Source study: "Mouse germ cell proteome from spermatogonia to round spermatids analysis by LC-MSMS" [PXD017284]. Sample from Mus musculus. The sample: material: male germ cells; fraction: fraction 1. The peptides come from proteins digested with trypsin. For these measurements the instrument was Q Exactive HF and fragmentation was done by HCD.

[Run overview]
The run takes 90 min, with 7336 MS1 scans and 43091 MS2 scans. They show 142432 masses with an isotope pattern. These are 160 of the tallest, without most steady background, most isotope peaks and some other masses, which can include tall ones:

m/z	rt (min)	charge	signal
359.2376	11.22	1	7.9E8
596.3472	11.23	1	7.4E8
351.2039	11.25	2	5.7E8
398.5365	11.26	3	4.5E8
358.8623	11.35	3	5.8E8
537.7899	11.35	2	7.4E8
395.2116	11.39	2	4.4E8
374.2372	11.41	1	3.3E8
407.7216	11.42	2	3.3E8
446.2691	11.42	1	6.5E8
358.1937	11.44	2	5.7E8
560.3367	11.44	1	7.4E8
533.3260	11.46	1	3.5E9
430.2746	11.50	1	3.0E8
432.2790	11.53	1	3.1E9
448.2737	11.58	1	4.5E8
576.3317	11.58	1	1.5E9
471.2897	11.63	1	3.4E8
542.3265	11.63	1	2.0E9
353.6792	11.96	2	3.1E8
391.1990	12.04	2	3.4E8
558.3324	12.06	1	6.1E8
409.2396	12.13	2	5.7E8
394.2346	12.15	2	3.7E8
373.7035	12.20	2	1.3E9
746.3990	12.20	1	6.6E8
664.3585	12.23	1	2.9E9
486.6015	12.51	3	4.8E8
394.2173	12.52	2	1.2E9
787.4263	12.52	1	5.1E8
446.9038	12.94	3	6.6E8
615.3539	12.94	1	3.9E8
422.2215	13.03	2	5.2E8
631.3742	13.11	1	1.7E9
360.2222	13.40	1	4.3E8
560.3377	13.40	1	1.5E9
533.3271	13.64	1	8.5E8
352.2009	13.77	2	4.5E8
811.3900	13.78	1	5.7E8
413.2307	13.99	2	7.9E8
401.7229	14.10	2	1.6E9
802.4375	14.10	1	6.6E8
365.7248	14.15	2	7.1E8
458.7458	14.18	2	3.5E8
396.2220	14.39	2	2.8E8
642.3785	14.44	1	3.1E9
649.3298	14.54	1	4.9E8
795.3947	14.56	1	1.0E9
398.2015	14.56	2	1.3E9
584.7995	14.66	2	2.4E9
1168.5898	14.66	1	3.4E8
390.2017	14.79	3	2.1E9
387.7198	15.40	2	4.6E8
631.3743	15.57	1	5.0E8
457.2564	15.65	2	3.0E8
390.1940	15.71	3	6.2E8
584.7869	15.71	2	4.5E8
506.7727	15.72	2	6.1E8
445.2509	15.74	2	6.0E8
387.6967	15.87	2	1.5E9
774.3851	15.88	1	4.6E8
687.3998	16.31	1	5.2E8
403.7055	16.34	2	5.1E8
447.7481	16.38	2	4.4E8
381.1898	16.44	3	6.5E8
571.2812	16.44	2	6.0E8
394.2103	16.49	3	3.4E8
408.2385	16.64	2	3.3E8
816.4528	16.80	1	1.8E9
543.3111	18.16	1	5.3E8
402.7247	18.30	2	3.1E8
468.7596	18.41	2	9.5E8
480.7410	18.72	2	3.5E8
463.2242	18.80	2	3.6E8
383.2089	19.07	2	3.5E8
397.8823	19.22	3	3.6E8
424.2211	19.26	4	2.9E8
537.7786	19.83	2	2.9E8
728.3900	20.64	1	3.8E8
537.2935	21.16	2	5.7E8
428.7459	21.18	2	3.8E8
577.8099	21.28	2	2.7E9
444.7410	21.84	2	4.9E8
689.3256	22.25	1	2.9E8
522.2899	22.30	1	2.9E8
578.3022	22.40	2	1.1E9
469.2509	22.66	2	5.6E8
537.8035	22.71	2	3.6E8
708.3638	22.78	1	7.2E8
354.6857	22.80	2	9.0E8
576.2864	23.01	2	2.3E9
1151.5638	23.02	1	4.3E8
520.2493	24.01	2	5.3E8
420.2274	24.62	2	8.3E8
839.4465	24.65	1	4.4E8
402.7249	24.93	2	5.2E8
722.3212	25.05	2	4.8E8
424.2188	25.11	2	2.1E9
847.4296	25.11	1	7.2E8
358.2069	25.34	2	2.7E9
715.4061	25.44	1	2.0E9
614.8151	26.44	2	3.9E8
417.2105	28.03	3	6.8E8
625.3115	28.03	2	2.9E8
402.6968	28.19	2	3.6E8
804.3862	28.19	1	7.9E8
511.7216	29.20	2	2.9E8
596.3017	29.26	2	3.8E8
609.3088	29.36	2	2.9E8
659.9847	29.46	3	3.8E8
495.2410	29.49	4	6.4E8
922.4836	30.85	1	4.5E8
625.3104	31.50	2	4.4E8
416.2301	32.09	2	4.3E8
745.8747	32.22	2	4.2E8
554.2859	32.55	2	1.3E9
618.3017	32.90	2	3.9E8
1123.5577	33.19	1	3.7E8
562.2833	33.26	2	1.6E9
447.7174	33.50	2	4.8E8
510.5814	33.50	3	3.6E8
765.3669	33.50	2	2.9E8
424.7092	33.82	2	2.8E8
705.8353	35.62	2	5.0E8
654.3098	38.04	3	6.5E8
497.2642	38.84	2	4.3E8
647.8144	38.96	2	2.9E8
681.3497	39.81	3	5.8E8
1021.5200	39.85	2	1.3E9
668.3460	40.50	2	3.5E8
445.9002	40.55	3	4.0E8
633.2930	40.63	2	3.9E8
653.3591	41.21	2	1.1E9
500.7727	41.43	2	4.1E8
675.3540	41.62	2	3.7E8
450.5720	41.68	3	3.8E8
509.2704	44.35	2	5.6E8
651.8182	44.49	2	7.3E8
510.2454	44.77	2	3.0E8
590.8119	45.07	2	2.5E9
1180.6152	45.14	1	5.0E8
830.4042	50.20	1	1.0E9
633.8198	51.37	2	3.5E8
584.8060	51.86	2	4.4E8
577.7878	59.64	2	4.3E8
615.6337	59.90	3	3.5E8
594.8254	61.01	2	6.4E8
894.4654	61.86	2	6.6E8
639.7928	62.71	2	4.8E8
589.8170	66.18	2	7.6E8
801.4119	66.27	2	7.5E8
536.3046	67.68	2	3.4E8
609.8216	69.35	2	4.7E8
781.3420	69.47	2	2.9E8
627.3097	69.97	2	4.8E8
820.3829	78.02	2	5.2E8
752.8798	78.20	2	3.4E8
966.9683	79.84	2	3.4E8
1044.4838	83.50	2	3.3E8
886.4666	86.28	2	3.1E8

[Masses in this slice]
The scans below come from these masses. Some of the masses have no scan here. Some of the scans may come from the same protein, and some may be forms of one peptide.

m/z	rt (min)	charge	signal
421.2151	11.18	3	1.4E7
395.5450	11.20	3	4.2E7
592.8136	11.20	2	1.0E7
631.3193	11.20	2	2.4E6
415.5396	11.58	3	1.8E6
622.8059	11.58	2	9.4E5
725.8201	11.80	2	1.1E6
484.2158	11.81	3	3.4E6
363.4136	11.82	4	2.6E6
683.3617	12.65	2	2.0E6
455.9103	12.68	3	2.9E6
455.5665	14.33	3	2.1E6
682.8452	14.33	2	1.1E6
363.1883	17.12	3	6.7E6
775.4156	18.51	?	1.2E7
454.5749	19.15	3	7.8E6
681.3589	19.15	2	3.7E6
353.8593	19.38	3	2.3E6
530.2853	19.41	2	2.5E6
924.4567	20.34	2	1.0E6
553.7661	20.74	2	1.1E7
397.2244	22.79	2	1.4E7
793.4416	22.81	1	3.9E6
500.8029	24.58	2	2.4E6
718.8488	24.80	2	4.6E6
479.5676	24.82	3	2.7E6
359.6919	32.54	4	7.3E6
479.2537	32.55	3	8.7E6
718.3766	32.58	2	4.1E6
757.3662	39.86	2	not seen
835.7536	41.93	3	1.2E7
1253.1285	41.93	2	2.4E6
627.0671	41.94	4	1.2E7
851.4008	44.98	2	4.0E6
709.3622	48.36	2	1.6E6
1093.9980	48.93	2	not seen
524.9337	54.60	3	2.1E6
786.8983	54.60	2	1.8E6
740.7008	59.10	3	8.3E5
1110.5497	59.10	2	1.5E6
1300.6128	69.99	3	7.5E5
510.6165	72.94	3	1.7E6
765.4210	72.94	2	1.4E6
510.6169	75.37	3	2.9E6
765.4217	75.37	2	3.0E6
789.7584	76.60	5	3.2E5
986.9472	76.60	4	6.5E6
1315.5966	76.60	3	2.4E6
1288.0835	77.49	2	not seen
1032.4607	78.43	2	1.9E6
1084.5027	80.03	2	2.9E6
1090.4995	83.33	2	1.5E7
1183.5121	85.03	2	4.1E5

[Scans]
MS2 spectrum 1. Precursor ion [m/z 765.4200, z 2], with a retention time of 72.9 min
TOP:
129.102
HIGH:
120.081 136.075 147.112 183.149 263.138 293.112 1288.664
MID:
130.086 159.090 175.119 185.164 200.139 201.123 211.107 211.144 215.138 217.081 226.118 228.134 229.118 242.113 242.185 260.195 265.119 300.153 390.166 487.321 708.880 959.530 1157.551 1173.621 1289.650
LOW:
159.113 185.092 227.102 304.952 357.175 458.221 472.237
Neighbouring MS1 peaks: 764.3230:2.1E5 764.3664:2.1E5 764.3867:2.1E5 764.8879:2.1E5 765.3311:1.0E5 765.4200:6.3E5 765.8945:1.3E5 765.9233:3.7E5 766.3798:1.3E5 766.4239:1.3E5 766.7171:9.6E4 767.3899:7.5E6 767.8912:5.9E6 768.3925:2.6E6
Ranking:
* IKN(+0.98)DVTELENLIK (99%)
Protein: Swi5-dependent recombination DNA repair protein 1 homolog (Sfr1, Q8BP27)
Labelled peaks: 147.112 [y1], 260.195 [y2], 487.321 [y4], 959.530 [y8], 1173.621 [y10], 1288.664 [y11], 708.880 [y12²⁺], 242.185 [b2], 472.237 [b4], 1157.551 [b10], 129.102 [y1-H2O], 130.086 [y1-NH3], 357.175 [LEN internal], 458.221 [KN(+0.98)DV internal]

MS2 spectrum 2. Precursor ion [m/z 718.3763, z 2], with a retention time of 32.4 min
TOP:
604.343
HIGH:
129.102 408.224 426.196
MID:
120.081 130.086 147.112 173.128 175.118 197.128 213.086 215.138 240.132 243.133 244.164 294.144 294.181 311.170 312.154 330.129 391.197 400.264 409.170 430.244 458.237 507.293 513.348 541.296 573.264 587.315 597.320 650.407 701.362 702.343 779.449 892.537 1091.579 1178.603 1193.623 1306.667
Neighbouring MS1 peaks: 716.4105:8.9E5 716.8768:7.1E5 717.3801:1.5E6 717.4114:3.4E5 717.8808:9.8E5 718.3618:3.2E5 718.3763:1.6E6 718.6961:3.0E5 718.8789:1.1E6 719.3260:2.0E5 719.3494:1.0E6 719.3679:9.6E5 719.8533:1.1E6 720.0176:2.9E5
Ranking:
* LEN(+0.98)GELEHIRPK (90%)
Protein: Platelet-activating factor acetylhydrolase IB subunit alpha1 (Pafah1b3, Q61205)
Labelled peaks: 147.112 [y1], 244.164 [y2], 400.264 [y3], 513.348 [y4], 650.407 [y5], 779.449 [y6], 892.537 [y7], 1193.623 [y10], 597.320 [y10²⁺], 243.133 [b2], 129.102 [y1-H2O], 130.086 [y1-NH3], 215.138 [a2]

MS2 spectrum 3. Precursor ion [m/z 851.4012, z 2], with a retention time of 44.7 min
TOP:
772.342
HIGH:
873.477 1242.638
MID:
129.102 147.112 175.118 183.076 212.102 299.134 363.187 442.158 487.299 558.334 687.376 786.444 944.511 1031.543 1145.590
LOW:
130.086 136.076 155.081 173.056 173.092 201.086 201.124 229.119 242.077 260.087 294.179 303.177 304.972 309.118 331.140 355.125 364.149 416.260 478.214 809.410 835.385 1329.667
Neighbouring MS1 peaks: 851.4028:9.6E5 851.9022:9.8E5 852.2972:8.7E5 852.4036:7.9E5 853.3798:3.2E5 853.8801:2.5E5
Ranking:
* EAGDSPNSASVEAALQR (99%)
Protein: Integrator complex assembly factor BRAT1 (Brat1, Q8C3R1)
Labelled peaks: 175.118 [y1], 303.177 [y2], 416.260 [y3], 487.299 [y4], 558.334 [y5], 687.376 [y6], 786.444 [y7], 873.477 [y8], 944.511 [y9], 1031.543 [y10], 1145.590 [y11], 1242.638 [y12], 1329.667 [y13], 201.086 [b2], 183.076 [b2-H2O], 355.125 [b4-H2O], 442.158 [b5-H2O], 173.092 [a2], 173.056 [GD internal], 201.124 [VE-CO internal], 212.102 [PN internal], 229.119 [VE internal], 242.077 [GDS-H2O internal], 260.087 [GDS internal], 299.134 [SPN internal]

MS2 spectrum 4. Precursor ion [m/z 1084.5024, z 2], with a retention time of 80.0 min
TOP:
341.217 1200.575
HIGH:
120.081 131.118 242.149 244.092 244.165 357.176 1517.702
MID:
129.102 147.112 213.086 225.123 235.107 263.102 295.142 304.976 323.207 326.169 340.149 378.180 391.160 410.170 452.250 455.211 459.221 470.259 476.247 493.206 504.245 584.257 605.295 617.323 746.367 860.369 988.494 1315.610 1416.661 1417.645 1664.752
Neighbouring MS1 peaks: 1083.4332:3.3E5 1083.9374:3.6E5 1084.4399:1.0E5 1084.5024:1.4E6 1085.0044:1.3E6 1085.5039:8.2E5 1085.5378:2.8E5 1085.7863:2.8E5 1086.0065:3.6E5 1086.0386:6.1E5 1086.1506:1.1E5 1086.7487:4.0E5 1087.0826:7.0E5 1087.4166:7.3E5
Ranking:
* LQDFFTTDPDLEEFEPPK (99%)
Protein: DNA (cytosine-5)-methyltransferase 3B (Dnmt3b, O88509) (or a close relative)
Labelled peaks: 147.112 [y1], 244.165 [y2], 341.217 [y3], 470.259 [y4], 617.323 [y5], 746.367 [y6], 988.494 [y8], 1200.575 [y10], 1315.610 [y11], 1517.702 [y13], 1664.752 [y14], 242.149 [b2], 357.176 [b3], 504.245 [b4], 129.102 [y1-H2O], 323.207 [y3-H2O], 452.250 [y4-H2O], 225.123 [b2-NH3], 340.149 [b3-NH3], 476.247 [a4], 213.086 [DP internal], 235.107 [DF-CO internal], 244.092 [QD internal], 263.102 [DF internal], 295.142 [FF internal], 326.169 [PDL internal], 391.160 [QDF internal], 410.170 [DFF internal], 455.211 [PDLE internal], 584.257 [PDLEE internal], 120.081 [immonium F]

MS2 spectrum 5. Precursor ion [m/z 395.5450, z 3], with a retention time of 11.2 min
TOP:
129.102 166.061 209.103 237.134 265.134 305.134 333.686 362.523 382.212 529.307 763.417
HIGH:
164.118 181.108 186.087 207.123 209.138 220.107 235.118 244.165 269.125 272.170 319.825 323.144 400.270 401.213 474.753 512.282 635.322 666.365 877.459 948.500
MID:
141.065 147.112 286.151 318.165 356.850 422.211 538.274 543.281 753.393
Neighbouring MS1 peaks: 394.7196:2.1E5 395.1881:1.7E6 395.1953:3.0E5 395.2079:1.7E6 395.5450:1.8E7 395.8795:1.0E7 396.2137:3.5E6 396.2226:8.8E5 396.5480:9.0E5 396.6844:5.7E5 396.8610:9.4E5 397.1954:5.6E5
Ranking:
* VHANPHERPK (99%)
Protein: Apoptotic chromatin condensation inducer in the nucleus (Acin1, Q9JIX8)
Labelled peaks: 147.112 [y1], 244.165 [y2], 400.270 [y3], 529.307 [y4], 666.365 [y5], 333.686 [y5²⁺], 763.417 [y6], 382.212 [y6²⁺], 877.459 [y7], 948.500 [y8], 474.753 [y8²⁺], 543.281 [y9²⁺], 362.523 [y9³⁺], 237.134 [b2], 422.211 [b4], 129.102 [y1-H2O], 512.282 [y4-NH3], 209.138 [a2], 181.108 [HA-CO internal], 186.087 [AN internal], 207.123 [PH-CO internal], 209.103 [HA internal], 235.118 [PH internal], 286.151 [ER internal], 323.144 [HAN internal]

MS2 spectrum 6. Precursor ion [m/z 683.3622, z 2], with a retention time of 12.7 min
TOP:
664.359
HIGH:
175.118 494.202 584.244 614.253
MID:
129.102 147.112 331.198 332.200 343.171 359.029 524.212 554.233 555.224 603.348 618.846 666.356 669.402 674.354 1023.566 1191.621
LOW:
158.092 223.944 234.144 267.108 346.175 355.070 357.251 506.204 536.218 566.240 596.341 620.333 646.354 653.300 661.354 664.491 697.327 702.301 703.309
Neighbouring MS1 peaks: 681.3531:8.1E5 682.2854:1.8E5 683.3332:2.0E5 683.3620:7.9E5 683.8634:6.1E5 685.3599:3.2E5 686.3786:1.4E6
Ranking:
* EGRPQEPTPAKR (90%)
Protein: Serine/arginine repetitive matrix protein 2 (Srrm2, Q8BTI8)
Labelled peaks: 175.118 [y1], 669.402 [y6], 1023.566 [y9], 618.846 [y11²⁺], 343.171 [b3], 697.327 [b6], 1191.621 [b11], 158.092 [y1-NH3], 674.354 [p-H2O²⁺]

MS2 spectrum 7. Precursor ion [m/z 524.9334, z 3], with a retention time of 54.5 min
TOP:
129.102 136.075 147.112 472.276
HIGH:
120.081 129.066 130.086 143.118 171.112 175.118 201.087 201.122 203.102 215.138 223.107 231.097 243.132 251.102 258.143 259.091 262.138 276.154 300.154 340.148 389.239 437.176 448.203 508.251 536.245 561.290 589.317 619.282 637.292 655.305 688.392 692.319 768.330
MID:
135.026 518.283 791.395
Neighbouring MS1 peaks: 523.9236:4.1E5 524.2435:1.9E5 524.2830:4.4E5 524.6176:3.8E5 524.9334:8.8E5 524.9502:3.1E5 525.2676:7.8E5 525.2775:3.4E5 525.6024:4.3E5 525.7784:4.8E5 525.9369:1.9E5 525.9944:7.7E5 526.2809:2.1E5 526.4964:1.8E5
Ranking:
* ETSHVTMVVAELEK (99%)
Protein: E3 ubiquitin-protein transferase MAEA (Maea, Q4VC33)
Labelled peaks: 147.112 [y1], 276.154 [y2], 389.239 [y3], 518.283 [y4], 589.317 [y5], 688.392 [y6], 231.097 [b2], 655.305 [b6], 129.102 [y1-H2O], 130.086 [y1-NH3], 258.143 [y2-H2O], 437.176 [b4-H2O], 536.245 [b5-H2O], 637.292 [b6-H2O], 768.330 [b7-H2O], 203.102 [a2], 300.154 [VAE internal]

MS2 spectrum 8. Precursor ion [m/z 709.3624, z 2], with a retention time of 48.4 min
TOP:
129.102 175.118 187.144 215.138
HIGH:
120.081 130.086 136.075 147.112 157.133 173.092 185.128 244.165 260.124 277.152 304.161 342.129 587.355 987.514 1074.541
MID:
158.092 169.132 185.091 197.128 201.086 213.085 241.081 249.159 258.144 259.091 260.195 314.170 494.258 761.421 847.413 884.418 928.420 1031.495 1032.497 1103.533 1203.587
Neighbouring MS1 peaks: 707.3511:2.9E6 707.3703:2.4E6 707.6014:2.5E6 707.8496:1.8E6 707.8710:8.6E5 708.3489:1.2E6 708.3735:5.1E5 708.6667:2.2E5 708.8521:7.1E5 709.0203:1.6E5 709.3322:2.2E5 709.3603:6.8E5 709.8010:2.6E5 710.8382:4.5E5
Ranking:
* TLESPESSPMVLK (99%)
Protein: Integrator complex assembly factor BRAT1 (Brat1, Q8C3R1)
Labelled peaks: 147.112 [y1], 260.195 [y2], 587.355 [y5], 761.421 [y7], 987.514 [y9], 494.258 [y9²⁺], 1074.541 [y10], 1203.587 [y11], 215.138 [b2], 928.420 [b9], 129.102 [y1-H2O], 130.086 [y1-NH3], 197.128 [b2-H2O], 187.144 [a2]

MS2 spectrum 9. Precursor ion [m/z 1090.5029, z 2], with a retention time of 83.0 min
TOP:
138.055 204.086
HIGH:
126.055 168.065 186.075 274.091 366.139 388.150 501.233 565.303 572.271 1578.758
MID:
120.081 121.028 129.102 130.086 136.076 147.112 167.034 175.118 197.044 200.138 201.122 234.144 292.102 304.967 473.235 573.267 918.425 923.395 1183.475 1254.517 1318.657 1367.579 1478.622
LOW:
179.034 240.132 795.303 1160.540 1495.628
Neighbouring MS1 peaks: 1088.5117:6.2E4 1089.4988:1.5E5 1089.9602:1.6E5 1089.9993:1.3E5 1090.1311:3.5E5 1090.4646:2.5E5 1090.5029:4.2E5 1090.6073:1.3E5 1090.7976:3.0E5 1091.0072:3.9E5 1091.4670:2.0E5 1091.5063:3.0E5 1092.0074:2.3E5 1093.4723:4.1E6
Ranking:
* (-17.03)-QFELALQLAEMKDDSDSEK (99%)
Protein: Vam6/Vps39-like protein (Vps39, Q8R5L3)
Labelled peaks: 147.112 [y1], 795.303 [y7], 923.395 [y8], 1183.475 [y10], 1254.517 [y11], 388.150 [b3], 501.233 [b4], 572.271 [b5], 129.102 [y1-H2O], 130.086 [y1-NH3], 1478.622 [y13-NH3], 473.235 [a4], 120.081 [immonium F]

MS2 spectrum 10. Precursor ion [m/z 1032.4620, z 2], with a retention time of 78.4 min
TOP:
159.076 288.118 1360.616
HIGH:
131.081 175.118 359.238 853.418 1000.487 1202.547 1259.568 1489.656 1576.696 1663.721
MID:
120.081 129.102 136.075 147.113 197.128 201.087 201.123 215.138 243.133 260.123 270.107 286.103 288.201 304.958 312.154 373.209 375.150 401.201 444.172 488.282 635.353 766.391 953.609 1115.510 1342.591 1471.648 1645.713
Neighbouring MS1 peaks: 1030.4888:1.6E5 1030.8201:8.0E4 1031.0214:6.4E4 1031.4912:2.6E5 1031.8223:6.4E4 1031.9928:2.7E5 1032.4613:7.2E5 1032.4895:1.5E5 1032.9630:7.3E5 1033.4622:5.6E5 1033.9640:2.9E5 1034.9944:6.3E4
Ranking:
* SAEISSETGSDFSMFEALR (99%)
Protein: Pericentriolar material 1 protein (Pcm1, Q9R0L6)
Labelled peaks: 175.118 [y1], 288.201 [y2], 359.238 [y3], 488.282 [y4], 635.353 [y5], 766.391 [y6], 853.418 [y7], 1000.487 [y8], 1115.510 [y9], 1202.547 [y10], 1259.568 [y11], 1360.616 [y12], 1489.656 [y13], 1576.696 [y14], 1663.721 [y15], 159.076 [b2], 288.118 [b3], 401.201 [b4], 1471.648 [y13-H2O], 1645.713 [y15-H2O], 270.107 [b3-H2O], 131.081 [a2], 260.123 [a3], 373.209 [a4], 201.087 [AE internal], 201.123 [IS internal], 215.138 [EI-CO internal], 243.133 [EI internal], 375.150 [SETG internal], 120.081 [immonium F]

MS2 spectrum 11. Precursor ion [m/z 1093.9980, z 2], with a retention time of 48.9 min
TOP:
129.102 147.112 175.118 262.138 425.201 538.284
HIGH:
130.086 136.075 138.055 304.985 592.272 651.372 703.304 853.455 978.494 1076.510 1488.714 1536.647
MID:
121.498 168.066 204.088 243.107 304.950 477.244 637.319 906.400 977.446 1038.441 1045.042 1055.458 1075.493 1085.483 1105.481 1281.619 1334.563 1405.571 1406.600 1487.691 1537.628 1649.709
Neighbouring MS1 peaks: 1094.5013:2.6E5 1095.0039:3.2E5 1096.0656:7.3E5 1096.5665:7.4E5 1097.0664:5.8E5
Ranking:
* KGQYDGQEAQNDAMILYDK (99%)
Protein: A-kinase anchor protein 10, mitochondrial (Akap10, O88845)
Labelled peaks: 147.112 [y1], 262.138 [y2], 425.201 [y3], 538.284 [y4], 651.372 [y5], 853.455 [y7], 1281.619 [y11], 477.244 [b4], 592.272 [b5], 906.400 [b8], 977.446 [b9], 1105.481 [b10], 1334.563 [b12], 1405.571 [b13], 703.304 [b13²⁺], 1536.647 [b14], 1649.709 [b15], 129.102 [y1-H2O], 130.086 [y1-NH3], 1085.483 [p-NH3²⁺], 243.107 [QN internal], 136.075 [immonium Y]

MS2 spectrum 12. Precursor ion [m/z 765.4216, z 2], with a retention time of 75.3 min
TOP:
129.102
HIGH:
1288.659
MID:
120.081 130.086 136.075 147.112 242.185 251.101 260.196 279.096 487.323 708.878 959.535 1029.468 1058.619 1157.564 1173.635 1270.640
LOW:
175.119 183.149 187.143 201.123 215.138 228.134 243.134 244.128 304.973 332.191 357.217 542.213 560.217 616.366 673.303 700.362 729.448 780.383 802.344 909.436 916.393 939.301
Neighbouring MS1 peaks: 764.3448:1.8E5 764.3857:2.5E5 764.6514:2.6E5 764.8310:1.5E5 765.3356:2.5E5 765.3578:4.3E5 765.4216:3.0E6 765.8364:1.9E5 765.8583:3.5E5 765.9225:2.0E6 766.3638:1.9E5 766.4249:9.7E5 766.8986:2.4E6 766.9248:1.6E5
Same precursor as scan 1, but 2 min later. Recurring here: scan 1's b10, y1, y2, y4, y8, y10, y11 and y12²⁺.
Ranking:
* IKN(+0.98)DVTELENLIK (99%)
Protein: Swi5-dependent recombination DNA repair protein 1 homolog (Sfr1, Q8BP27)
Labelled peaks: 147.112 [y1], 260.196 [y2], 487.323 [y4], 616.366 [y5], 729.448 [y6], 959.535 [y8], 1058.619 [y9], 1173.635 [y10], 1288.659 [y11], 708.878 [y12²⁺], 242.185 [b2], 357.217 [b3], 1157.564 [b10], 1270.640 [b11], 129.102 [y1-H2O], 130.086 [y1-NH3], 700.362 [y12-NH3²⁺]

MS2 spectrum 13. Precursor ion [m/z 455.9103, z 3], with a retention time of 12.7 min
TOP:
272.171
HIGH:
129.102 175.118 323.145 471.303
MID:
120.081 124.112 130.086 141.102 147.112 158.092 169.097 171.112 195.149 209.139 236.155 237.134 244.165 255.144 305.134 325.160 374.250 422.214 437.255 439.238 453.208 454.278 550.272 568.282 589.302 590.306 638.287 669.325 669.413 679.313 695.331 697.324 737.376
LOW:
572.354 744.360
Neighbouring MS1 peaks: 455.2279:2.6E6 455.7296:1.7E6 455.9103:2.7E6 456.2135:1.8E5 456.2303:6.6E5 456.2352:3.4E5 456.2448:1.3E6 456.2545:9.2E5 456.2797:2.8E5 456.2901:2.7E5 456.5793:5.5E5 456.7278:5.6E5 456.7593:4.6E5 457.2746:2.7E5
Ranking:
* EGRPQEPTPAKR (99%)
Protein: Serine/arginine repetitive matrix protein 2 (Srrm2, Q8BTI8)
Labelled peaks: 175.118 [y1], 374.250 [y3], 471.303 [y4], 236.155 [y4²⁺], 572.354 [y5], 568.282 [b5], 697.324 [b6], 158.092 [y1-NH3], 454.278 [y4-NH3], 325.160 [b3-H2O], 422.214 [b4-H2O], 550.272 [b5-H2O], 679.313 [b6-H2O], 439.238 [GRPQ internal]

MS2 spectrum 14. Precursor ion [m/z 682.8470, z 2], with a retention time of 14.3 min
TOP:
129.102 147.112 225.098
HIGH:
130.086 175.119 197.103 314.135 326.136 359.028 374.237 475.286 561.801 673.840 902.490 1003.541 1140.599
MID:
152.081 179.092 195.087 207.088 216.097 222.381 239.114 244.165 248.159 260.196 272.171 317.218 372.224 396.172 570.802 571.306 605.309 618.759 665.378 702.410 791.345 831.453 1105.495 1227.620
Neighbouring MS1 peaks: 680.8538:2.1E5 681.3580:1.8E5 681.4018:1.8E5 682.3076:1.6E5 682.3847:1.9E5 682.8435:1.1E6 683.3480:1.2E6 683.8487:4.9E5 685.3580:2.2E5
Ranking:
* HSHTAEQVTGGIK (99%)
Protein: Platelet-activating factor acetylhydrolase IB subunit alpha1 (Pafah1b3, Q61205)
Labelled peaks: 147.112 [y1], 260.196 [y2], 317.218 [y3], 374.237 [y4], 475.286 [y5], 702.410 [y7], 831.453 [y8], 902.490 [y9], 1003.541 [y10], 1140.599 [y11], 570.802 [y11²⁺], 1227.620 [y12], 225.098 [b2], 791.345 [b7], 396.172 [b7²⁺], 1105.495 [b11], 129.102 [y1-H2O], 130.086 [y1-NH3], 561.801 [y11-H2O²⁺], 605.309 [y12-H2O²⁺], 207.088 [b2-H2O], 197.103 [a2], 673.840 [p-H2O²⁺], 216.097 [TGG internal], 239.114 [HT internal], 571.306 [y11²⁺ 13C]

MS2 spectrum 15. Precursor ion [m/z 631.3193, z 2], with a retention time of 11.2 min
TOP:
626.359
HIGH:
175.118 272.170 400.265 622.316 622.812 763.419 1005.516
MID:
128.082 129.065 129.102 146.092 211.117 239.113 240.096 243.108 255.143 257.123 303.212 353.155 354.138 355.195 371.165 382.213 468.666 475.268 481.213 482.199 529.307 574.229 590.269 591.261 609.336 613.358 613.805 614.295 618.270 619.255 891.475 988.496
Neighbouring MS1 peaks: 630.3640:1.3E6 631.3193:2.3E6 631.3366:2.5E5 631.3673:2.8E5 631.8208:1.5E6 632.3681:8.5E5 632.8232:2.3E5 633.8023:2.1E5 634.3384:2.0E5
Ranking:
* QQNQHPEKPR (99%)
Protein: Pericentriolar material 1 protein (Pcm1, Q9R0L6)
Labelled peaks: 175.118 [y1], 272.170 [y2], 400.265 [y3], 529.307 [y4], 626.359 [y5], 763.419 [y6], 382.213 [y6²⁺], 891.475 [y7], 1005.516 [y8], 257.123 [b2], 371.165 [b3], 255.143 [y2-NH3], 609.336 [y5-NH3], 988.496 [y8-NH3], 239.113 [b2-H2O], 240.096 [b2-NH3], 353.155 [b3-H2O], 354.138 [b3-NH3], 481.213 [b4-H2O], 482.199 [b4-NH3], 618.270 [b5-H2O], 619.255 [b5-NH3], 622.316 [p-H2O²⁺], 622.812 [p-NH3²⁺], 243.108 [QN internal], 355.195 [PEK internal]

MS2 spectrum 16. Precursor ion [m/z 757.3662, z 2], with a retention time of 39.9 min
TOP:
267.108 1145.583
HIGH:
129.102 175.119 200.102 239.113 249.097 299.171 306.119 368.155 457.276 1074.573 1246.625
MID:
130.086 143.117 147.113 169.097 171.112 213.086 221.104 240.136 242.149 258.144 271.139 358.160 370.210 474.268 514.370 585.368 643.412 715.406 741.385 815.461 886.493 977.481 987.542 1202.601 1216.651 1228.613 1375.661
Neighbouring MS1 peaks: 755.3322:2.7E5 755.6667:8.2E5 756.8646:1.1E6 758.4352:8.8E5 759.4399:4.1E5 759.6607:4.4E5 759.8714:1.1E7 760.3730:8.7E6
Ranking:
* HETPASSVTEALDR with an M+1 precursor (90%)
Protein: A-kinase anchor protein 10, mitochondrial (Akap10, O88845)
Labelled peaks: 175.119 [y1], 474.268 [y4], 977.481 [y9], 1145.583 [y11], 1246.625 [y12], 1375.661 [y13], 267.108 [b2], 368.155 [b3], 1228.613 [y12-H2O], 249.097 [b2-H2O], 239.113 [a2], 169.097 [PA internal]

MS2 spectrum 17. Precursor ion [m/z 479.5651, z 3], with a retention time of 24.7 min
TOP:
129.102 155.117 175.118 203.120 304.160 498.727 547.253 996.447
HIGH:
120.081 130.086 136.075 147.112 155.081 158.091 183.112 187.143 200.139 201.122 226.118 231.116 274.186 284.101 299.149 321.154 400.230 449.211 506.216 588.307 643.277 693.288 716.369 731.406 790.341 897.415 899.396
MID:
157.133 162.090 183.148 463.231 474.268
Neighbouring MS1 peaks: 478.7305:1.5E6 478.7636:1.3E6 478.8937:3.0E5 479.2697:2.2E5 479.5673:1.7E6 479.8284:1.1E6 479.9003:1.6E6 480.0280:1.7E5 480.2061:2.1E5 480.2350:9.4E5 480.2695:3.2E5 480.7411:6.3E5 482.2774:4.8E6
Ranking:
* VMLPPGAQHSDER (90%)
Protein: Afadin (Afdn, Q9QZQ1)
Labelled peaks: 175.118 [y1], 304.160 [y2], 506.216 [y4], 643.277 [y5], 899.396 [y8], 996.447 [y9], 498.727 [y9²⁺], 547.253 [y10²⁺], 231.116 [b2], 158.091 [y1-NH3], 203.120 [a2], 155.081 [PG internal], 226.118 [PGA internal]

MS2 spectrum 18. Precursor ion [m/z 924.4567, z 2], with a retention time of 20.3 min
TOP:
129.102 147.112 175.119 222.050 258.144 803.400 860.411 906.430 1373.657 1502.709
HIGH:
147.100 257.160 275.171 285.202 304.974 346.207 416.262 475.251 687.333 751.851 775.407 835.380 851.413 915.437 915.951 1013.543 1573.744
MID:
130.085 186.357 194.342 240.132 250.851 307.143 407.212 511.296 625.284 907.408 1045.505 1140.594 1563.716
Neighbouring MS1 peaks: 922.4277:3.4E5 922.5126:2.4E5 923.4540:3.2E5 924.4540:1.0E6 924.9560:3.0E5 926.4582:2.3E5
Ranking:
* RKPEYEPIGSTDEAQK (99%)
Protein: ADP-ribosylation factor GTPase-activating protein 3 (Arfgap3, Q9D8S3)
Labelled peaks: 147.112 [y1], 275.171 [y2], 346.207 [y3], 475.251 [y4], 835.380 [y8], 1045.505 [y10], 1563.716 [y14], 285.202 [b2], 511.296 [b4], 803.400 [b6], 1013.543 [b8], 1373.657 [b12], 687.333 [b12²⁺], 1502.709 [b13], 751.851 [b13²⁺], 1573.744 [b14], 851.413 [b15²⁺], 129.102 [y1-H2O], 130.085 [y1-NH3], 257.160 [y2-H2O], 258.144 [y2-NH3], 775.407 [a6], 915.951 [p-NH3²⁺]

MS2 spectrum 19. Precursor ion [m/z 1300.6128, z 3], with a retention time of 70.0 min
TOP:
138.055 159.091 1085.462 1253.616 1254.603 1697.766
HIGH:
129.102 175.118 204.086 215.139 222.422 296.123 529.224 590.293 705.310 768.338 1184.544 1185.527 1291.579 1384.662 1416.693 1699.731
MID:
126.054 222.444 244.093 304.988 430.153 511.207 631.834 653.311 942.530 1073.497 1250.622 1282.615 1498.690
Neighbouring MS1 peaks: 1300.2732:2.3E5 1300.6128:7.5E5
Ranking:
* EGENVKPVNSGTWVASNSELTPSESLVTTDDETFEK with an M+3 precursor (55%)
Protein: Pericentriolar material 1 protein (Pcm1, Q9R0L6), if the peptide is right
Labelled peaks: 653.311 [y5], 768.338 [y6], 1085.462 [y9], 1384.662 [y12], 1697.766 [y15], 430.153 [b4], 529.224 [b5], 129.102 [y1-H2O], 511.207 [b5-H2O], 159.091 [immonium W]

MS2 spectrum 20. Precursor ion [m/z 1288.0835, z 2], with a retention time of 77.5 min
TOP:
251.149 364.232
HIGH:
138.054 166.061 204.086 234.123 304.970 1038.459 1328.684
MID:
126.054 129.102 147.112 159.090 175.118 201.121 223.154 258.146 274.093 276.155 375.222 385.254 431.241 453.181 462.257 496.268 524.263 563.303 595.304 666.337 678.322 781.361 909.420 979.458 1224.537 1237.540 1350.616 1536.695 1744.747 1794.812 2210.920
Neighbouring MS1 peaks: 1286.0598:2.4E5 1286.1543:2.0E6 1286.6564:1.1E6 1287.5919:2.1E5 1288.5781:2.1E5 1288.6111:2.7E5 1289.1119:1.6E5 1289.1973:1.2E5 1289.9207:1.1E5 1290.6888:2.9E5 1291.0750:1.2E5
Ranking:
* LHIC(+57.02)AADGAEWLEEATEDTSVEK with an M+1 precursor (99%)
Protein: Ubiquitin-associated domain-containing protein 1 (Ubac1, Q8VDI7)
Labelled peaks: 147.112 [y1], 276.155 [y2], 375.222 [y3], 462.257 [y4], 563.303 [y5], 678.322 [y6], 979.458 [y9], 1237.540 [y11], 1350.616 [y12], 1536.695 [y13], 2210.920 [y20], 251.149 [b2], 364.232 [b3], 524.263 [b4], 595.304 [b5], 666.337 [b6], 781.361 [b7], 909.420 [b9], 1038.459 [b10], 1224.537 [b11], 129.102 [y1-H2O], 258.146 [y2-H2O], 223.154 [a2], 496.268 [a4], 159.090 [immonium W]

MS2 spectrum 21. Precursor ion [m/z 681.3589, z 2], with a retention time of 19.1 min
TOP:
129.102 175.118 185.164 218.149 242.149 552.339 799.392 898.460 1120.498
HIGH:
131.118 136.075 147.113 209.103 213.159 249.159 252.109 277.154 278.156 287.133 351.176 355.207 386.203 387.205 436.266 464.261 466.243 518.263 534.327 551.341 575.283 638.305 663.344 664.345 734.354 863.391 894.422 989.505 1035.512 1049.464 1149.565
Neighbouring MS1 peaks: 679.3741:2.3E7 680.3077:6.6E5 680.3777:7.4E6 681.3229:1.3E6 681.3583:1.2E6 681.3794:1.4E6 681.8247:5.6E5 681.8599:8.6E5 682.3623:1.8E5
Ranking:
* IVNHVDESLHAK (99%)
Protein: Integrator complex assembly factor BRAT1 (Brat1, Q8C3R1)
Labelled peaks: 147.113 [y1], 218.149 [y2], 355.207 [y3], 799.392 [y7], 898.460 [y8], 1035.512 [y9], 518.263 [y9²⁺], 1149.565 [y10], 575.283 [y10²⁺], 213.159 [b2], 464.261 [b4], 894.422 [b8], 129.102 [y1-H2O], 989.505 [b9-H2O], 185.164 [a2], 436.266 [a4], 351.176 [VNH internal]

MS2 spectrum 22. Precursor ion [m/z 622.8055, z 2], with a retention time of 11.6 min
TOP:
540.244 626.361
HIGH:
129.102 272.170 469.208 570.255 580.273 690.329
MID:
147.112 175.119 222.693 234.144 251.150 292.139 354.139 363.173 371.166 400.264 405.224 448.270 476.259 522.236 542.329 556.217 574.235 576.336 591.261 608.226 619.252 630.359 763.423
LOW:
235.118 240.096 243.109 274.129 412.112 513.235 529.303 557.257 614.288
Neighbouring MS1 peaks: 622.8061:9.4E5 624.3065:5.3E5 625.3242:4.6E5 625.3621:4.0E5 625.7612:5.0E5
Compared with scan 15, the neutral mass is about 17.03 Da lighter. Shared peaks include that scan's y1, y2, y3, y4, y5 and y6. Moved by the same mass: that scan's b2 to 240.096, b3 to 354.139.
Ranking:
* (-17.03)-QQNQHPEKPR (99%)
Protein: Pericentriolar material 1 protein (Pcm1, Q9R0L6)
Labelled peaks: 175.119 [y1], 272.170 [y2], 400.264 [y3], 529.303 [y4], 626.361 [y5], 763.423 [y6], 240.096 [b2], 354.139 [b3], 619.252 [b5], 591.261 [a5], 614.288 [p-NH3²⁺], 363.173 [QHP internal], 371.166 [QNQ internal]

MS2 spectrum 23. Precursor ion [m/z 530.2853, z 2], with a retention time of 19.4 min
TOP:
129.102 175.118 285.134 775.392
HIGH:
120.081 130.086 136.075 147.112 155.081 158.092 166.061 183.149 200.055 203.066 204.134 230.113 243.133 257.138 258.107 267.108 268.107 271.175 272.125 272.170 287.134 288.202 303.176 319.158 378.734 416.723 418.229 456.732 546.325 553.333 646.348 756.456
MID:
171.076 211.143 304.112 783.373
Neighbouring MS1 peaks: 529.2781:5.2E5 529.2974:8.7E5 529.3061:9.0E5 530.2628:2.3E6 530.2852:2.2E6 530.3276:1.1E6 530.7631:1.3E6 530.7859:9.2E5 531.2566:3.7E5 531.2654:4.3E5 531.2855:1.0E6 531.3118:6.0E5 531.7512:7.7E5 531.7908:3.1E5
Ranking:
* SN(+0.98)TPIKVDGK (98%)
Protein: Glucose-6-phosphate isomerase (Gpi, P06745)
Labelled peaks: 147.112 [y1], 204.134 [y2], 319.158 [y3], 418.229 [y4], 546.325 [y5], 756.456 [y7], 378.734 [y7²⁺], 203.066 [b2], 304.112 [b3], 129.102 [y1-H2O], 130.086 [y1-NH3], 272.125 [VDG internal], 553.333 [PIKVD internal]

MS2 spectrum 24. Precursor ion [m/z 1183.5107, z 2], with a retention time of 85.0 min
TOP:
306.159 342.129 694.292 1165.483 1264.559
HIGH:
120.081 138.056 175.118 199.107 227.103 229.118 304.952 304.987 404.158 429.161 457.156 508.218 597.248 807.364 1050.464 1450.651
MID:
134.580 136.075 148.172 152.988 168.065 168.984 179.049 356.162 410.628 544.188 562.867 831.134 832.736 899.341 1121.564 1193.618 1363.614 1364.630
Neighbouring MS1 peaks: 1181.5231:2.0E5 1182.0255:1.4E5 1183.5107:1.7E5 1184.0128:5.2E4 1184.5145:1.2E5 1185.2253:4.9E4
Ranking:
* C(+57.02)VIDPEDSSVVDNELWSDMR (90%)
Protein: Pericentriolar material 1 protein (Pcm1, Q9R0L6)
Labelled peaks: 175.118 [y1], 306.159 [y2], 508.218 [y4], 694.292 [y5], 807.364 [y6], 1050.464 [y8], 1165.483 [y9], 1264.559 [y10], 1363.614 [y11], 1450.651 [y12], 404.158 [y3-NH3], 199.107 [PE-CO internal], 227.103 [PE internal], 229.118 [ID internal], 342.129 [DPE internal], 429.161 [PEDS internal], 457.156 [DPED internal]

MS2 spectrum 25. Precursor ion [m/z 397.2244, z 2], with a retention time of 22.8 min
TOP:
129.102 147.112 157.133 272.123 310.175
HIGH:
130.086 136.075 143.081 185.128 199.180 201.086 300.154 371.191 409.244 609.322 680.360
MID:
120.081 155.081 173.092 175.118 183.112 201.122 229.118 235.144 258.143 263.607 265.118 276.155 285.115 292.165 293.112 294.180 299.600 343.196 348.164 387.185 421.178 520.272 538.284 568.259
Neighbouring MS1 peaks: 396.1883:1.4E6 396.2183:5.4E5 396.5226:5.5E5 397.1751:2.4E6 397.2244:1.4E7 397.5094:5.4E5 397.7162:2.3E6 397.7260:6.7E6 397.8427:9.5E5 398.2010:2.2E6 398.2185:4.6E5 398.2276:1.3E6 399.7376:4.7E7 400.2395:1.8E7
Ranking:
* LAAEVYK (99%)
Protein: Afadin (Afdn, Q9QZQ1)
Labelled peaks: 147.112 [y1], 310.175 [y2], 409.244 [y3], 538.284 [y4], 609.322 [y5], 680.360 [y6], 185.128 [b2], 129.102 [y1-H2O], 130.086 [y1-NH3], 292.165 [y2-H2O], 520.272 [y4-H2O], 157.133 [a2], 143.081 [AA internal], 173.092 [AE-CO internal], 201.086 [AE internal], 201.122 [EV-CO internal], 229.118 [EV internal], 272.123 [AAE internal], 300.154 [AEV internal], 371.191 [AAEV internal], 136.075 [immonium Y]

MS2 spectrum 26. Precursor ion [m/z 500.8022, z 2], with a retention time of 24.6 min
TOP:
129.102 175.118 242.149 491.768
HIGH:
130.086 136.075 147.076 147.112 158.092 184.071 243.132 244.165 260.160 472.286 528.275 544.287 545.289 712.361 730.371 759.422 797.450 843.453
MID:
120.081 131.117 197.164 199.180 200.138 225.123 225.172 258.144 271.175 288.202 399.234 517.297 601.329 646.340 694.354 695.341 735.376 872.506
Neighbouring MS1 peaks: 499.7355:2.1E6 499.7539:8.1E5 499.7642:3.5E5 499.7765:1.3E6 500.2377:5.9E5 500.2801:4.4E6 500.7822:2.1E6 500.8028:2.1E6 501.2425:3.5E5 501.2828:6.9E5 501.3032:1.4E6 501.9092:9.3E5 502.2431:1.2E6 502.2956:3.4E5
Ranking:
* KLIEIQEK (90%)
Protein: Pericentriolar material 1 protein (Pcm1, Q9R0L6)
Labelled peaks: 147.112 [y1], 517.297 [y4], 646.340 [y5], 759.422 [y6], 872.506 [y7], 129.102 [y1-H2O], 130.086 [y1-NH3], 258.144 [y2-H2O]

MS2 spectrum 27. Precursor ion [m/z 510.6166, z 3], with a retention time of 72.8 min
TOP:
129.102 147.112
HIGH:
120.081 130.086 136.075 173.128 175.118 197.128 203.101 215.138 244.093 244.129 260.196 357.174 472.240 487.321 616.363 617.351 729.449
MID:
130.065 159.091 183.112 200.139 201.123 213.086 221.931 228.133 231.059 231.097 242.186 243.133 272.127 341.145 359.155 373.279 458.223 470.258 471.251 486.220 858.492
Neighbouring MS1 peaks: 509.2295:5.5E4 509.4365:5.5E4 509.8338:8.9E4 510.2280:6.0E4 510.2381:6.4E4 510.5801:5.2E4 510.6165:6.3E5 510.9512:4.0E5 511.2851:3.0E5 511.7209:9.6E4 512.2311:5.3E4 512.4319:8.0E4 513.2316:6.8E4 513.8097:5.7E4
Same neutral mass as scan 12, in a different charge state, but 2 min earlier. Shared peaks include that scan's b2, y1, y2, y4, y5 and y6.
Ranking:
* IKN(+0.98)DVTELENLIK (95%)
Protein: Swi5-dependent recombination DNA repair protein 1 homolog (Sfr1, Q8BP27)
Labelled peaks: 147.112 [y1], 260.196 [y2], 373.279 [y3], 487.321 [y4], 616.363 [y5], 729.449 [y6], 858.492 [y7], 242.186 [b2], 472.240 [b4], 129.102 [y1-H2O], 130.086 [y1-NH3], 357.174 [LEN internal], 359.155 [KN(+0.98)D internal], 458.223 [KN(+0.98)DV internal], 470.258 [LENL internal], 486.220 [ELEN internal]

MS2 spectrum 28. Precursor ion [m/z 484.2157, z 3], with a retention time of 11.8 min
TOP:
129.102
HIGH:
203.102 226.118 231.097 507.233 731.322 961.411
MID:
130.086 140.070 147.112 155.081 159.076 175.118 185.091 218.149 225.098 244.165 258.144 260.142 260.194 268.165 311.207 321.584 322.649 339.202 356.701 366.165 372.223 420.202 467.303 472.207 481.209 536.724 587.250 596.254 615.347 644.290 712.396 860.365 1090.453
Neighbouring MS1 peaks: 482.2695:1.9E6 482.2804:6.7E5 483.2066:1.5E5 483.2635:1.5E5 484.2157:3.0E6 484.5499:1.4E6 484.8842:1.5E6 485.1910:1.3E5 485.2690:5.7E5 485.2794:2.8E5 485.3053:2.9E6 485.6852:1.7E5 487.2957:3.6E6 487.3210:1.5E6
Ranking:
* MKTETESHSNMR (99%)
Protein: Pericentriolar material 1 protein (Pcm1, Q9R0L6)
Labelled peaks: 175.118 [y1], 420.202 [y3], 507.233 [y4], 644.290 [y5], 322.649 [y5²⁺], 731.322 [y6], 366.165 [y6²⁺], 860.365 [y7], 961.411 [y8], 481.209 [y8²⁺], 1090.453 [y9], 596.254 [y10²⁺], 260.142 [b2], 472.207 [y8-H2O²⁺], 536.724 [y9-H2O²⁺], 587.250 [y10-H2O²⁺]

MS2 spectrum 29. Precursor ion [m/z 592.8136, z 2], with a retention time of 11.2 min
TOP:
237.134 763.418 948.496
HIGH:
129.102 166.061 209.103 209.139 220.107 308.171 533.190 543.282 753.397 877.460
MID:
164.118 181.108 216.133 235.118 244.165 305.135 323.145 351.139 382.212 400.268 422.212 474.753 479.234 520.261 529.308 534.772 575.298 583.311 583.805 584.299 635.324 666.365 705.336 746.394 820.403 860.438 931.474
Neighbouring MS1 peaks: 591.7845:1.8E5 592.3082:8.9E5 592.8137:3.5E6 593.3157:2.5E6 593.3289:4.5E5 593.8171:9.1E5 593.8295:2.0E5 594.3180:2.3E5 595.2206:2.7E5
The same neutral mass as scan 5, in a different charge state and at about the same time. Recurring here: scan 5's y4, y5, y6, y6²⁺, y7, y8, y8²⁺ and y9²⁺.
Ranking:
* VHANPHERPK (99%)
Protein: Apoptotic chromatin condensation inducer in the nucleus (Acin1, Q9JIX8)
Labelled peaks: 244.165 [y2], 400.268 [y3], 529.308 [y4], 666.365 [y5], 763.418 [y6], 382.212 [y6²⁺], 877.460 [y7], 948.496 [y8], 474.753 [y8²⁺], 543.282 [y9²⁺], 237.134 [b2], 308.171 [b3], 422.212 [b4], 129.102 [y1-H2O], 746.394 [y6-NH3], 860.438 [y7-NH3], 931.474 [y8-NH3], 534.772 [y9-NH3²⁺], 209.139 [a2], 583.805 [p-H2O²⁺], 584.299 [p-NH3²⁺], 181.108 [HA-CO internal], 209.103 [HA internal], 235.118 [PH internal], 323.145 [HAN internal], 520.261 [PHER internal]

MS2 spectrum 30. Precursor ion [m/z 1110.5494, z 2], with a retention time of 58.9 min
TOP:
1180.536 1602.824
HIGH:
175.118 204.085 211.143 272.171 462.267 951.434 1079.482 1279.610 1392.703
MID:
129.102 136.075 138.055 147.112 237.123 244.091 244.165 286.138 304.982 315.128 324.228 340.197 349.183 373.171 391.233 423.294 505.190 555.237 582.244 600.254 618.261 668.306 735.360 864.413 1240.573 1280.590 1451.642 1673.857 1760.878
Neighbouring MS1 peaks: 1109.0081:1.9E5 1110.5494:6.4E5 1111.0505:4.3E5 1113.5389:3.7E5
Ranking:
* LGDSSSAPLLVTQSEGTDLSSR (99%)
Protein: A-kinase anchor protein 10, mitochondrial (Akap10, O88845)
Labelled peaks: 175.118 [y1], 349.183 [y3], 462.267 [y4], 735.360 [y7], 864.413 [y8], 951.434 [y9], 1079.482 [y10], 1180.536 [y11], 1279.610 [y12], 1392.703 [y13], 1602.824 [y15], 1673.857 [y16], 1760.878 [y17], 286.138 [b3], 373.171 [b4], 618.261 [b7], 600.254 [b7-H2O], 211.143 [PL internal], 324.228 [PLL internal], 423.294 [PLLV internal]

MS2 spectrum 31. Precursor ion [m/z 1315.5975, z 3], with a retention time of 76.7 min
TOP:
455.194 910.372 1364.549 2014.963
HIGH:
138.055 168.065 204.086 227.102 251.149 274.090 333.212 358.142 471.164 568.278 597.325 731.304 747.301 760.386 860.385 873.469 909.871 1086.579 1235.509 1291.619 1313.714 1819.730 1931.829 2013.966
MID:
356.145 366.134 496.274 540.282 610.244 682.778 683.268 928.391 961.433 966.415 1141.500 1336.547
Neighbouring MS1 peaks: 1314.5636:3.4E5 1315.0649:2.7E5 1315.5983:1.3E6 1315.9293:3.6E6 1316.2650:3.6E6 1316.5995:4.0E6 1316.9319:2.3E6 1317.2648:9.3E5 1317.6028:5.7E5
Ranking:
* HLDEDHLTC(+57.02)NEPPMEIPEEDTENLNVIYTYSVK (99%)
Protein: Transmembrane 9 superfamily member (Tm9sf5, A2AFI6)
Labelled peaks: 333.212 [y3], 496.274 [y4], 597.325 [y5], 760.386 [y6], 873.469 [y7], 1086.579 [y9], 1313.714 [y11], 2013.966 [y17], 251.149 [b2], 610.244 [b5], 747.301 [b6], 860.385 [b7], 961.433 [b8], 1235.509 [b10], 1364.549 [b11], 682.778 [b11²⁺], 731.304 [b12²⁺], 909.871 [b15²⁺], 1931.829 [b16], 966.415 [b16²⁺], 1336.547 [a11], 227.102 [EP internal], 356.145 [PEE internal], 358.142 [PME internal], 455.194 [EPPM internal], 568.278 [PPMEI internal], 910.372 [b15²⁺ 13C], 2014.963 [y17 13C]

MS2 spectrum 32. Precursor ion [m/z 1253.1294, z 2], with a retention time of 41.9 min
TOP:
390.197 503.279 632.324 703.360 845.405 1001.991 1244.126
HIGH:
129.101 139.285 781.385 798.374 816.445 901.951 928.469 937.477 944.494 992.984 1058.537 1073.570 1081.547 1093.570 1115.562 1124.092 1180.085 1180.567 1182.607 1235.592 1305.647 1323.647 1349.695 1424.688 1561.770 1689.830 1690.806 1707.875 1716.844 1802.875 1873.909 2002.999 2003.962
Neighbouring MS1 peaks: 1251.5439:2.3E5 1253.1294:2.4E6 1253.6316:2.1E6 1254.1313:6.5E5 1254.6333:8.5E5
Ranking:
* EETPGQRPVVTETHQLAELNEK (99%)
Protein: Serine/arginine repetitive matrix protein 2 (Srrm2, Q8BTI8)
Labelled peaks: 390.197 [y3], 503.279 [y4], 632.324 [y5], 703.360 [y6], 816.445 [y7], 944.494 [y8], 1081.547 [y9], 1182.607 [y10], 1707.875 [y15], 1073.570 [y19²⁺], 1124.092 [y20²⁺], 798.374 [b7], 1093.570 [b10], 1323.647 [b12], 1424.688 [b13], 1561.770 [b14], 781.385 [b14²⁺], 1689.830 [b15], 845.405 [b15²⁺], 1802.875 [b16], 901.951 [b16²⁺], 1873.909 [b17], 937.477 [b17²⁺], 2002.999 [b18], 1001.991 [b18²⁺], 1058.537 [b19²⁺], 1115.562 [b20²⁺], 1180.085 [b21²⁺], 129.101 [y1-H2O], 1305.647 [b12-H2O], 928.469 [b17-H2O²⁺], 992.984 [b18-H2O²⁺], 1244.126 [p-H2O²⁺]

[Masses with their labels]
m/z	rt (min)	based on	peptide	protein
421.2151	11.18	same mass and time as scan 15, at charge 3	QQNQHPEKPR	Pcm1
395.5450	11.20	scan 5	VHANPHERPK	Acin1
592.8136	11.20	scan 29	VHANPHERPK	Acin1
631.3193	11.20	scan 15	QQNQHPEKPR	Pcm1
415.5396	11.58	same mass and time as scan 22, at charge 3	(-17.03)-QQNQHPEKPR	Pcm1
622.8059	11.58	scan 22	(-17.03)-QQNQHPEKPR	Pcm1
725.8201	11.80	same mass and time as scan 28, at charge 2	MKTETESHSNMR	Pcm1
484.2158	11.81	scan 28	MKTETESHSNMR	Pcm1
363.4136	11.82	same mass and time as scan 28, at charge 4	MKTETESHSNMR	Pcm1
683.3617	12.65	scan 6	EGRPQEPTPAKR	Srrm2
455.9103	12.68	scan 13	EGRPQEPTPAKR	Srrm2
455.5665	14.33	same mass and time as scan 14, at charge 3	HSHTAEQVTGGIK	Pafah1b3
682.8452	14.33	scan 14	HSHTAEQVTGGIK	Pafah1b3
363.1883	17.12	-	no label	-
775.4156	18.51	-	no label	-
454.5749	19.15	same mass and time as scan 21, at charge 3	IVNHVDESLHAK	Brat1
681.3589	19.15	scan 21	IVNHVDESLHAK	Brat1
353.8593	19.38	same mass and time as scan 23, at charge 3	SN(+0.98)TPIKVDGK	Gpi
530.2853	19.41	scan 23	SN(+0.98)TPIKVDGK	Gpi
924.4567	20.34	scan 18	RKPEYEPIGSTDEAQK	Arfgap3
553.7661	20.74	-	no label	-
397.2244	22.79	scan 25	LAAEVYK	Afdn
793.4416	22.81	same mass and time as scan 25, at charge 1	LAAEVYK	Afdn
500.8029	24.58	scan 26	KLIEIQEK	Pcm1
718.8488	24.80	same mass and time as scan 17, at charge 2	VMLPPGAQHSDER	Afdn
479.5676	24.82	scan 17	VMLPPGAQHSDER	Afdn
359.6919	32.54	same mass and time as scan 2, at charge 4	LEN(+0.98)GELEHIRPK	Pafah1b3
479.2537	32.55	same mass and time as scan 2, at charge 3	LEN(+0.98)GELEHIRPK	Pafah1b3
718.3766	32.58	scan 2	LEN(+0.98)GELEHIRPK	Pafah1b3
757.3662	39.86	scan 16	HETPASSVTEALDR with an M+1 precursor	Akap10
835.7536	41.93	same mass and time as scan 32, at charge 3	EETPGQRPVVTETHQLAELNEK	Srrm2
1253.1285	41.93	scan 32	EETPGQRPVVTETHQLAELNEK	Srrm2
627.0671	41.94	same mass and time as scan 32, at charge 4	EETPGQRPVVTETHQLAELNEK	Srrm2
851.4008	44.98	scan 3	EAGDSPNSASVEAALQR	Brat1
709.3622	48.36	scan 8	TLESPESSPMVLK	Brat1
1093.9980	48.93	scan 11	KGQYDGQEAQNDAMILYDK	Akap10
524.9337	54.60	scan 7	ETSHVTMVVAELEK	Maea
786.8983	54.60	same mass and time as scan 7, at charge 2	ETSHVTMVVAELEK	Maea
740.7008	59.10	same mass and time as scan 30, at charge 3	LGDSSSAPLLVTQSEGTDLSSR	Akap10
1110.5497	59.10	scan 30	LGDSSSAPLLVTQSEGTDLSSR	Akap10
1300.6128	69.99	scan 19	EGENVKPVNSGTWVASNSELTPSESLVTTDDETFEK with an M+3 precursor (uncertain)	Pcm1, if the peptide is right
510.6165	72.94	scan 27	IKN(+0.98)DVTELENLIK	Sfr1
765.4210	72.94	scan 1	IKN(+0.98)DVTELENLIK	Sfr1
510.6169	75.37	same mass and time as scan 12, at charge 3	IKN(+0.98)DVTELENLIK	Sfr1
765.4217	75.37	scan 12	IKN(+0.98)DVTELENLIK	Sfr1
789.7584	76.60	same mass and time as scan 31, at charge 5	HLDEDHLTC(+57.02)NEPPMEIPEEDTENLNVIYTYSVK	Tm9sf5
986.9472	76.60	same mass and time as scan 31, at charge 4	HLDEDHLTC(+57.02)NEPPMEIPEEDTENLNVIYTYSVK	Tm9sf5
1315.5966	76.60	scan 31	HLDEDHLTC(+57.02)NEPPMEIPEEDTENLNVIYTYSVK	Tm9sf5
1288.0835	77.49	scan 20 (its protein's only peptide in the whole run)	LHIC(+57.02)AADGAEWLEEATEDTSVEK with an M+1 precursor	Ubac1 (rests on one peptide)
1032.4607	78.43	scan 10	SAEISSETGSDFSMFEALR	Pcm1
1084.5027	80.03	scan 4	LQDFFTTDPDLEEFEPPK	Dnmt3b (or a close relative)
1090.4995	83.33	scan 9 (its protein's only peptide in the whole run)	(-17.03)-QFELALQLAEMKDDSDSEK	Vps39 (rests on one peptide)
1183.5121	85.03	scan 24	C(+57.02)VIDPEDSSVVDNELWSDMR	Pcm1

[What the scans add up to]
- Scans 2 and 14: 2 peptides of Platelet-activating factor acetylhydrolase IB subunit alpha1 (Pafah1b3, Q61205). These scans cover residues 85-96 and 107-119 of its 232 residues.
- Scans 3, 8 and 21: 3 peptides of Integrator complex assembly factor BRAT1 (Brat1, Q8C3R1). These scans cover residues 198-209, 456-468 and 739-755 of its 822 residues.
- Scans 6, 13 and 32: 2 peptides of Serine/arginine repetitive matrix protein 2 (Srrm2, Q8BTI8). These scans cover residues 109-130 and 2546-2557 of its 2703 residues.
- Scans 10, 15, 22, 24, 26 and 28: 5 peptides of Pericentriolar material 1 protein (Pcm1, Q9R0L6). These scans cover residues 753-760, 806-825, 1082-1091, 1361-1379 and 1528-1539 of its 2025 residues. Scan 19 may belong here too.
- Scans 11, 16 and 30: 3 peptides of A-kinase anchor protein 10, mitochondrial (Akap10, O88845). These scans cover residues 192-205, 207-228 and 423-441 of its 662 residues.
- Scans 17 and 25: 2 peptides of Afadin (Afdn, Q9QZQ1). These scans cover residues 198-204 and 300-312 of its 1820 residues.